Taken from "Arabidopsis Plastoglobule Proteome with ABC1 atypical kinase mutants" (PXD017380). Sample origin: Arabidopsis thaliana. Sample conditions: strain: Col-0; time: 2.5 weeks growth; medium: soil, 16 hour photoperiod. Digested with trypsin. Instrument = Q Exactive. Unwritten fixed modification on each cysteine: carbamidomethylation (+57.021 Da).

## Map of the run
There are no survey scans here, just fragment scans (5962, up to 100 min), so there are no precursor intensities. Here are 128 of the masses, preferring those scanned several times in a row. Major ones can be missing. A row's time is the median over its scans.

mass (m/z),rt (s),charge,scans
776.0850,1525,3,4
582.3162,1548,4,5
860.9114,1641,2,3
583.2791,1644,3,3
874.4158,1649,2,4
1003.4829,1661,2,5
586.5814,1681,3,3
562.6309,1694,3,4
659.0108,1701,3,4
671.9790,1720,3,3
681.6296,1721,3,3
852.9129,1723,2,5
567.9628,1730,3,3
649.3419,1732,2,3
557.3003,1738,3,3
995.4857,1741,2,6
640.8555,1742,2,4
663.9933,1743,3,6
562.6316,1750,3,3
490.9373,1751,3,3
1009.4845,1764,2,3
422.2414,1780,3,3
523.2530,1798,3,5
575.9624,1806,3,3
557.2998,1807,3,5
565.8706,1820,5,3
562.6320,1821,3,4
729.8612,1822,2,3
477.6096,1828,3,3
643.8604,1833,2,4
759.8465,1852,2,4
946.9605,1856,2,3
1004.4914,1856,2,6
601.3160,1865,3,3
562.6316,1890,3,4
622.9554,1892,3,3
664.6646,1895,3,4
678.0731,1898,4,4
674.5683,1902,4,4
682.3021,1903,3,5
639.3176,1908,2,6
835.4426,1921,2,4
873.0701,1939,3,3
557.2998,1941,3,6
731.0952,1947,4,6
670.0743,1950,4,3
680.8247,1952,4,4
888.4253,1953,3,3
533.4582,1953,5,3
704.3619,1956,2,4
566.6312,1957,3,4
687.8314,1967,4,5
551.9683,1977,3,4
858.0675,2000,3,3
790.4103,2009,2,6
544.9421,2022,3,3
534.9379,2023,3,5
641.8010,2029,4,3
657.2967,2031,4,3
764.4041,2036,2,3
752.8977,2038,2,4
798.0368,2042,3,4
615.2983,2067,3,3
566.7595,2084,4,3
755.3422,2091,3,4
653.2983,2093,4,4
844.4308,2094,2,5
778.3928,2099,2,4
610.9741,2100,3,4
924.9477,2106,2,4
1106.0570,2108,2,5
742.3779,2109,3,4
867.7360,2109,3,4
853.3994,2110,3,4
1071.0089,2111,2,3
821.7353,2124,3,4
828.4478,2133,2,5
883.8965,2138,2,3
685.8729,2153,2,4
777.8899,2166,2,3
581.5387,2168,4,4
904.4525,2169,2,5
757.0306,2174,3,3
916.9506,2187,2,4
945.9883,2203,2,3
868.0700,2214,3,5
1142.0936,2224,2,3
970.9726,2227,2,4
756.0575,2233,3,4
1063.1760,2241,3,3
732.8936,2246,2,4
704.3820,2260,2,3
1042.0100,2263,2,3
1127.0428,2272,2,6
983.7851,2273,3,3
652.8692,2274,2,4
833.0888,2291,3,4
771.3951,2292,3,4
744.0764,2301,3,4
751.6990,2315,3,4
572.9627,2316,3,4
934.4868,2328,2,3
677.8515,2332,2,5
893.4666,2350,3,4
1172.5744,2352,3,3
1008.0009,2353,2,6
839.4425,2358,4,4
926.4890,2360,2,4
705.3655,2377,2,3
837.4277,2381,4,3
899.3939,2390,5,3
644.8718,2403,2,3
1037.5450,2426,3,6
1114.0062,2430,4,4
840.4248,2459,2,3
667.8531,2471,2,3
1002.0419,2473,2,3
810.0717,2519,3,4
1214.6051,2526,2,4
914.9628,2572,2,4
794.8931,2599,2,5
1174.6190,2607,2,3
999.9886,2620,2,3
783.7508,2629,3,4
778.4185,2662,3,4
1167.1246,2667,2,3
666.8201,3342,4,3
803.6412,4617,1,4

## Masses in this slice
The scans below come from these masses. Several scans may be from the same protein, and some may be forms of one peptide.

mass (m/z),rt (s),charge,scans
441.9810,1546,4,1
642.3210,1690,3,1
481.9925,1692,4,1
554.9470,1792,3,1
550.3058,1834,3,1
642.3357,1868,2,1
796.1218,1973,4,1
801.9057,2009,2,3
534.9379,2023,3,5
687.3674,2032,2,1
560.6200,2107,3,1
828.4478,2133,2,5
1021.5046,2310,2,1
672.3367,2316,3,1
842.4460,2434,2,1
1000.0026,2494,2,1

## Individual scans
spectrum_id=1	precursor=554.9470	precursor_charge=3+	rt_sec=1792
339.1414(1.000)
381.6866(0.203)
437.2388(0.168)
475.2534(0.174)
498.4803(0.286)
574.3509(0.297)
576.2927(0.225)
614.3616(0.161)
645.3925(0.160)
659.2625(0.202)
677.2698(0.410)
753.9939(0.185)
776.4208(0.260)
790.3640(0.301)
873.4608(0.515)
Top candidate: HWHTDIPSLTADAAK [90%]
From: Sirohydrochlorin ferrochelatase, chloroplastic (SIRB, Q84JH7)
Peak assignments: 475.2534 [y(5)]; 576.2927 [y(6)]; 776.4208 [y(8)]; 873.4608 [y(9)]; 437.2388 [y(9)++]; 677.2698 [b(5)]; 339.1414 [b(5)++]; 790.3640 [b(6)]; 659.2625 [b(5)-H2O]

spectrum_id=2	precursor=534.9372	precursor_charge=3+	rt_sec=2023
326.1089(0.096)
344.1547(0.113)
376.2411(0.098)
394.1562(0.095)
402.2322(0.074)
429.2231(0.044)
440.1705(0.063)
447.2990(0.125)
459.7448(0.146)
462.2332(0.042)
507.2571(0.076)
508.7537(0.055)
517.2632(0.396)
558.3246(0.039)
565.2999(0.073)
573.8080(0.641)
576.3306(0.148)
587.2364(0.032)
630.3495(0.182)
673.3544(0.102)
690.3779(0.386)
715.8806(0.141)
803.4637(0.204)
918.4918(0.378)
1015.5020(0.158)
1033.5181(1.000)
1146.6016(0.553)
Top candidate: GDGNILDDLNEATKK [99%]
From: Protein COLD-REGULATED 15A, chloroplastic (COR15A, Q42512)
Peak assignments: 447.2990 [y(4)]; 576.3306 [y(5)]; 690.3779 [y(6)]; 803.4637 [y(7)]; 402.2322 [y(7)++]; 918.4918 [y(8)]; 459.7448 [y(8)++]; 1033.5181 [y(9)]; 517.2632 [y(9)++]; 1146.6016 [y(10)]; 573.8080 [y(10)++]; 630.3495 [y(11)++]; 715.8806 [y(13)++]; 558.3246 [y(5)-H2O]; 673.3544 [y(6)-NH3]; 1015.5020 [y(9)-H2O]; 508.7537 [y(9)-NH3++]; 565.2999 [y(10)-NH3++]; 326.1089 [b(4)-H2O]

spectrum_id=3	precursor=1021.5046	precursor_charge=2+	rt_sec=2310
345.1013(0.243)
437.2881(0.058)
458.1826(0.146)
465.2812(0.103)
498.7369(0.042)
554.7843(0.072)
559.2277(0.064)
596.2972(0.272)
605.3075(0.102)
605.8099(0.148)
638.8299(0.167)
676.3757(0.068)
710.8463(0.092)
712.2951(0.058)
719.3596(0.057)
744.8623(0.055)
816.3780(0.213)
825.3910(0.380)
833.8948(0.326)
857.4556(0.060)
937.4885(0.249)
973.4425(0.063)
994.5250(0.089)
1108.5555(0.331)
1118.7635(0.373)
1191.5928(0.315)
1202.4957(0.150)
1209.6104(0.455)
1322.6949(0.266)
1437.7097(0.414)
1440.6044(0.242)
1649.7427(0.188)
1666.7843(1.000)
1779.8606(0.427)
Top candidate: none found

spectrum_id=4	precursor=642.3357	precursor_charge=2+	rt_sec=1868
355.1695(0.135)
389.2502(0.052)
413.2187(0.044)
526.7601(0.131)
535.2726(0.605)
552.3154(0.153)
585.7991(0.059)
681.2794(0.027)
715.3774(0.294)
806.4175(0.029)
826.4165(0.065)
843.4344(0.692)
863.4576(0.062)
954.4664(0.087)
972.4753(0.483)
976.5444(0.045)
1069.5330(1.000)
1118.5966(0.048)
Top candidate: LTPEQYYITR [99%]
From: Peptide methionine sulfoxide reductase B1, chloroplastic (MSRB1, Q9C8M2)
Peak assignments: 389.2502 [y(3)]; 552.3154 [y(4)]; 715.3774 [y(5)]; 843.4344 [y(6)]; 972.4753 [y(7)]; 1069.5330 [y(8)]; 535.2726 [y(8)++]; 585.7991 [y(9)++]; 826.4165 [y(6)-NH3]; 413.2187 [y(6)-H2O++]; 954.4664 [y(7)-H2O]; 526.7601 [y(8)-NH3++]

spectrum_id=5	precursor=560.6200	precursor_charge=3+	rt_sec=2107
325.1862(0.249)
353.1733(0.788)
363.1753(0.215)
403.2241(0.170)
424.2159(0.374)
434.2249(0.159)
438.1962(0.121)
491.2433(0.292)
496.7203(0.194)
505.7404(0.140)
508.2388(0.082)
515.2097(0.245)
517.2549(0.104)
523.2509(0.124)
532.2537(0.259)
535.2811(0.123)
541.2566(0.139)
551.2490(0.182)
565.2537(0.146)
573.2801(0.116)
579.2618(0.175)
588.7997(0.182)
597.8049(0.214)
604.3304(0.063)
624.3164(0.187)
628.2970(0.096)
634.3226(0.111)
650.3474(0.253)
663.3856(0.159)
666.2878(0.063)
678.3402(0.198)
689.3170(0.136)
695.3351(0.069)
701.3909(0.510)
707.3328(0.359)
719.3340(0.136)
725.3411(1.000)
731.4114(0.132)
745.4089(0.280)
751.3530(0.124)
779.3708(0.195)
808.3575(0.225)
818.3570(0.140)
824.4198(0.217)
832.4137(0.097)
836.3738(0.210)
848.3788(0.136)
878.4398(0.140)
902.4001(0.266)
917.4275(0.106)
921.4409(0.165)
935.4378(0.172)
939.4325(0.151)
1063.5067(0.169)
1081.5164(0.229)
Top candidate: EQLALAADVPLTAESK and an aluminium ion in place of three protons (+23.958 Da), position not fixed by the fragments [40%]; alternatively something unlisted [60%]
From: Acyl carrier protein 4, chloroplastic (ACP4, Q9SW21), if the peptide is right
Peak assignments: 434.2249 [y(4)]; 535.2811 [y(5)]; 745.4089 [y(7)]; 836.3738 [b(8)]; 935.4378 [b(9)]; 517.2549 [y(5)-H2O]; 818.3570 [b(8)-H2O]; 917.4275 [b(9)-H2O]

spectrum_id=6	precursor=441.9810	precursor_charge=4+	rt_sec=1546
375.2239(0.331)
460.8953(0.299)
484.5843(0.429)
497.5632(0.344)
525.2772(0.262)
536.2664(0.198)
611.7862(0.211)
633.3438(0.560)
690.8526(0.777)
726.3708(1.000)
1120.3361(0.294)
Top candidate: EALADGEKAKDYVVEK [90%]
From: Protein COLD-REGULATED 15A, chloroplastic (COR15A, Q42512)
Peak assignments: 375.2239 [y(3)]; 633.3438 [y(11)++]; 690.8526 [y(12)++]; 726.3708 [y(13)++]; 484.5843 [y(13)+++]

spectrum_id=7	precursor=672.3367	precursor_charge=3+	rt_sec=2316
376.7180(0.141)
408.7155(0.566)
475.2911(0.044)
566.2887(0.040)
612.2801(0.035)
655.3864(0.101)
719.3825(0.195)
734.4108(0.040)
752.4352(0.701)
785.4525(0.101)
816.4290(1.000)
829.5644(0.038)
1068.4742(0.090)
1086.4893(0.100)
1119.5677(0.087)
Top candidate: GWDQGILGSDGIPPM[Oxidation]LTGGK [60%]; alternatively something unlisted [40%]
From: Peptidyl-prolyl cis-trans isomerase FKBP13, chloroplastic (FKBP13, Q9SCY2), if the peptide is right
Peak assignments: 475.2911 [y(5)]; 719.3825 [y(7)]; 816.4290 [y(8)]; 408.7155 [y(8)++]; 1086.4893 [b(11)]; 752.4352 [y(8)-CH4SO]; 376.7180 [y(8)-CH4SO++]; 1068.4742 [b(11)-H2O]

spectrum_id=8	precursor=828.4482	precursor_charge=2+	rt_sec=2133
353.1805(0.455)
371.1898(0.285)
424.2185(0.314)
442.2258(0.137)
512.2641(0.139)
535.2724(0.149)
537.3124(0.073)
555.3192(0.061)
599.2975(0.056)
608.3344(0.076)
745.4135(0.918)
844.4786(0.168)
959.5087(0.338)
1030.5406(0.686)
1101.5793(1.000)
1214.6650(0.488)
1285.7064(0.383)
Top candidate: EQLALAADVPLTAESK [99%]
From: Acyl carrier protein 4, chloroplastic (ACP4, Q9SW21)
Peak assignments: 535.2724 [y(5)]; 745.4135 [y(7)]; 844.4786 [y(8)]; 959.5087 [y(9)]; 1030.5406 [y(10)]; 1101.5793 [y(11)]; 1214.6650 [y(12)]; 1285.7064 [y(13)]; 371.1898 [b(3)]; 442.2258 [b(4)]; 555.3192 [b(5)]; 353.1805 [b(3)-H2O]; 424.2185 [b(4)-H2O]; 537.3124 [b(5)-H2O]; 608.3344 [b(6)-H2O]

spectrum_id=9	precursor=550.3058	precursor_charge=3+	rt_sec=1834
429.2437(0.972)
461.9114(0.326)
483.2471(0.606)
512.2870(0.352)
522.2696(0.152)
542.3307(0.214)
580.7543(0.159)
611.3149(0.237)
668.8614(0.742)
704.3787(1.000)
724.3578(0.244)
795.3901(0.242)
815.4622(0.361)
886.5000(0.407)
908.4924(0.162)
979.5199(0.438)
Top candidate: AGLALAEHASSVLPANK [90%]
From: Uracil phosphoribosyltransferase, chloroplastic (UPP, Q9M336)
Peak assignments: 429.2437 [y(4)]; 542.3307 [y(5)]; 815.4622 [y(8)]; 886.5000 [y(9)]; 512.2870 [y(10)++]; 668.8614 [y(13)++]; 704.3787 [y(14)++]

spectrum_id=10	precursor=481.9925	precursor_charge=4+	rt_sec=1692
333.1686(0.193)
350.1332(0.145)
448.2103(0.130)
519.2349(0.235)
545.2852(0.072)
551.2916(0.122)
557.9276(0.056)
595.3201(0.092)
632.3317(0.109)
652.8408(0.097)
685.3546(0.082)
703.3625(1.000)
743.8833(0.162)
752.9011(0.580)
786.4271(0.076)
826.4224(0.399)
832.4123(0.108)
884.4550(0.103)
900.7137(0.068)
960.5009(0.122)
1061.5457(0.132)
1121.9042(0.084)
Top candidate: ASDFVTDKTKEALADGEK [99%]
From: Protein COLD-REGULATED 15A, chloroplastic (COR15A, Q42512) (or a close relative)
Peak assignments: 448.2103 [y(4)]; 519.2349 [y(5)]; 632.3317 [y(6)]; 703.3625 [y(7)]; 832.4123 [y(8)]; 960.5009 [y(9)]; 1061.5457 [y(10)]; 595.3201 [y(11)++]; 652.8408 [y(12)++]; 752.9011 [y(14)++]; 826.4224 [y(15)++]; 551.2916 [y(15)+++]; 685.3546 [y(7)-H2O]; 743.8833 [y(14)-H2O++]; 350.1332 [int SDF]

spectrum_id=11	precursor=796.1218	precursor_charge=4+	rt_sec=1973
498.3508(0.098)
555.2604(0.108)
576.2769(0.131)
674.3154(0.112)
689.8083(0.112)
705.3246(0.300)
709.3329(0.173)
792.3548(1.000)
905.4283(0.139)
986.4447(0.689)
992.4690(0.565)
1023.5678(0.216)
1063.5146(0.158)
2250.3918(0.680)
Top candidate: GSSSSSPKPDNVQEAEKNEFASLSENEWK [90%]
From: Peptide methionine sulfoxide reductase B1, chloroplastic (MSRB1, Q9C8M2)
Peak assignments: 576.2769 [y(4)]; 705.3246 [y(5)]; 792.3548 [y(6)]; 905.4283 [y(7)]; 992.4690 [y(8)]; 1063.5146 [y(9)]; 986.4447 [b(19)++]

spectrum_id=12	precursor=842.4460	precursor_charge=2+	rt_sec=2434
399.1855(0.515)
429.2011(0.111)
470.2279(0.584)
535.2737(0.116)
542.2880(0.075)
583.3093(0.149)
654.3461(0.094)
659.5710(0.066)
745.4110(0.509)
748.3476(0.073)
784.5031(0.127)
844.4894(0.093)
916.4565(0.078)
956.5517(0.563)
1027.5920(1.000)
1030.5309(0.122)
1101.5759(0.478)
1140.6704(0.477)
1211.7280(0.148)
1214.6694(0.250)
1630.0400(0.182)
Top candidate: [Formyl]-EQLALAADVPLTAESK [40%]; alternatively something unlisted [60%]
From: Acyl carrier protein 4, chloroplastic (ACP4, Q9SW21), if the peptide is right
Peak assignments: 535.2737 [y(5)]; 745.4110 [y(7)]; 844.4894 [y(8)]; 1030.5309 [y(10)]; 1101.5759 [y(11)]; 1214.6694 [y(12)]; 399.1855 [b(3)]; 470.2279 [b(4)]; 583.3093 [b(5)]; 654.3461 [b(6)]; 542.2880 [y(11)-H2O++]

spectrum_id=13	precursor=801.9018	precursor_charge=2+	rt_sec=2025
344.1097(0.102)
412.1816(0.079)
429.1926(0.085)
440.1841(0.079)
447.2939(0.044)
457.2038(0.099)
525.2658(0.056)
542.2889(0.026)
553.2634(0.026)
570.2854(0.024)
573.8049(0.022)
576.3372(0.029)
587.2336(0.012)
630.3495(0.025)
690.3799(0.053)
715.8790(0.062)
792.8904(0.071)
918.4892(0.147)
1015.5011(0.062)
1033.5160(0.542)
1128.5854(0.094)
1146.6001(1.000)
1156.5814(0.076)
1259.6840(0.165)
The same neutral mass as scan 2, in a different charge state and at about the same time. Shared peaks include scan 2's y(5), y(6), y(8), y(9), y(10), y(10)++, y(11)++ and y(13)++.
Top candidate: GDGNILDDLNEATKK [99%]
From: Protein COLD-REGULATED 15A, chloroplastic (COR15A, Q42512)
Peak assignments: 447.2939 [y(4)]; 576.3372 [y(5)]; 690.3799 [y(6)]; 918.4892 [y(8)]; 1033.5160 [y(9)]; 1146.6001 [y(10)]; 573.8049 [y(10)++]; 1259.6840 [y(11)]; 630.3495 [y(11)++]; 715.8790 [y(13)++]; 457.2038 [b(5)]; 570.2854 [b(6)]; 1015.5011 [y(9)-H2O]; 1128.5854 [y(10)-H2O]; 553.2634 [b(6)-NH3]; 792.8904 [parent-H2O++]

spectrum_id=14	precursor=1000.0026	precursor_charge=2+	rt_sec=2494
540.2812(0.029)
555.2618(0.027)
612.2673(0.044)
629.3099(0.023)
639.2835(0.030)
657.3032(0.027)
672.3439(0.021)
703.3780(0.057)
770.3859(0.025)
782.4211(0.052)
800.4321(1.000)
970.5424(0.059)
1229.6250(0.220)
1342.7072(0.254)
Top candidate: GWDQGILGSDGIPPMLTGGK [90%]
From: Peptidyl-prolyl cis-trans isomerase FKBP13, chloroplastic (FKBP13, Q9SCY2)
Peak assignments: 703.3780 [y(7)]; 800.4321 [y(8)]; 970.5424 [y(10)]; 1229.6250 [y(13)]; 1342.7072 [y(14)]; 657.3032 [b(6)]; 770.3859 [b(7)]; 782.4211 [y(8)-H2O]; 629.3099 [a(6)]

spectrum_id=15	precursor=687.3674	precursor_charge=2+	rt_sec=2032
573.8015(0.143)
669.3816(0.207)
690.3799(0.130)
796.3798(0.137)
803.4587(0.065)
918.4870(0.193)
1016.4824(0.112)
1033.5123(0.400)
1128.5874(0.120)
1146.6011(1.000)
Compared with scan 13, this peptide measures about 229.07 Da lighter. The peaks in common include scan 13's y(6), y(8), y(9), y(10) and y(10)++.
Top candidate: NILDDLNEATKK [90%]
From: Protein COLD-REGULATED 15A, chloroplastic (COR15A, Q42512) (or a close relative)
Peak assignments: 690.3799 [y(6)]; 803.4587 [y(7)]; 918.4870 [y(8)]; 1033.5123 [y(9)]; 1146.6011 [y(10)]; 573.8015 [y(10)++]; 1016.4824 [y(9)-NH3]; 1128.5874 [y(10)-H2O]

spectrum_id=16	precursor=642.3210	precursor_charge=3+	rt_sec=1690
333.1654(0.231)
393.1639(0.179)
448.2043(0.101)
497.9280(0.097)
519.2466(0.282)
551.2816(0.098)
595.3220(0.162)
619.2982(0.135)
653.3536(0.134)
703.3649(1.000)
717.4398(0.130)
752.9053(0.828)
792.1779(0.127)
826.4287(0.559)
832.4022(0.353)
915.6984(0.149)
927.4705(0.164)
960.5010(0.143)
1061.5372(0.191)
The same neutral mass as scan 10, in a different charge state and at about the same time. Recurring here: that scan's y(5), y(7), y(8), y(9), y(10), y(11)++, y(14)++ and y(15)++.
Top candidate: ASDFVTDKTKEALADGEK [99%]
From: Protein COLD-REGULATED 15A, chloroplastic (COR15A, Q42512) (or a close relative)
Peak assignments: 448.2043 [y(4)]; 519.2466 [y(5)]; 703.3649 [y(7)]; 832.4022 [y(8)]; 960.5010 [y(9)]; 1061.5372 [y(10)]; 595.3220 [y(11)++]; 752.9053 [y(14)++]; 826.4287 [y(15)++]; 927.4705 [y(17)++]

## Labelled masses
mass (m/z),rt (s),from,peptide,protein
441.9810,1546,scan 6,EALADGEKAKDYVVEK,COR15A
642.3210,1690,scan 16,ASDFVTDKTKEALADGEK,COR15A (or a close relative)
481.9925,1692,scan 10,ASDFVTDKTKEALADGEK,COR15A (or a close relative)
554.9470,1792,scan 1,HWHTDIPSLTADAAK,SIRB
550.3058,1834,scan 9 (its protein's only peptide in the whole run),AGLALAEHASSVLPANK,UPP (rests on one peptide)
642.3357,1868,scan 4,LTPEQYYITR,MSRB1
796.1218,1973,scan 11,GSSSSSPKPDNVQEAEKNEFASLSENEWK,MSRB1
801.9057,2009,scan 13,GDGNILDDLNEATKK,COR15A
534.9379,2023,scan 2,GDGNILDDLNEATKK,COR15A
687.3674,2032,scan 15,NILDDLNEATKK,COR15A (or a close relative)
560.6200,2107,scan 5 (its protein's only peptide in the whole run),"EQLALAADVPLTAESK and an aluminium ion in place of three protons (+23.958 Da), position not fixed by the fragments (only a guess)","ACP4, if the peptide is right (rests on one peptide)"
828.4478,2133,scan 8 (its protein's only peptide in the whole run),EQLALAADVPLTAESK,ACP4 (rests on one peptide)
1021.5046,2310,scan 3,no label,-
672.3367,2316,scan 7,GWDQGILGSDGIPPM[Oxidation]LTGGK (uncertain),"FKBP13, if the peptide is right"
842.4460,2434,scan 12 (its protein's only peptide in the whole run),[Formyl]-EQLALAADVPLTAESK (only a guess),"ACP4, if the peptide is right (rests on one peptide)"
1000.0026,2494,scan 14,GWDQGILGSDGIPPMLTGGK,FKBP13

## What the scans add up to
- Scans 2, 6, 10, 13, 15 and 16: 4 peptides of Protein COLD-REGULATED 15A, chloroplastic (COR15A, Q42512). These scans cover residues 53-93 of its 139 residues. 2 of the peptides could also come from a close relative.
- Scans 4 and 11: 2 peptides of Peptide methionine sulfoxide reductase B1, chloroplastic (MSRB1, Q9C8M2). These scans cover residues 51-79 and 82-91 of its 202 residues.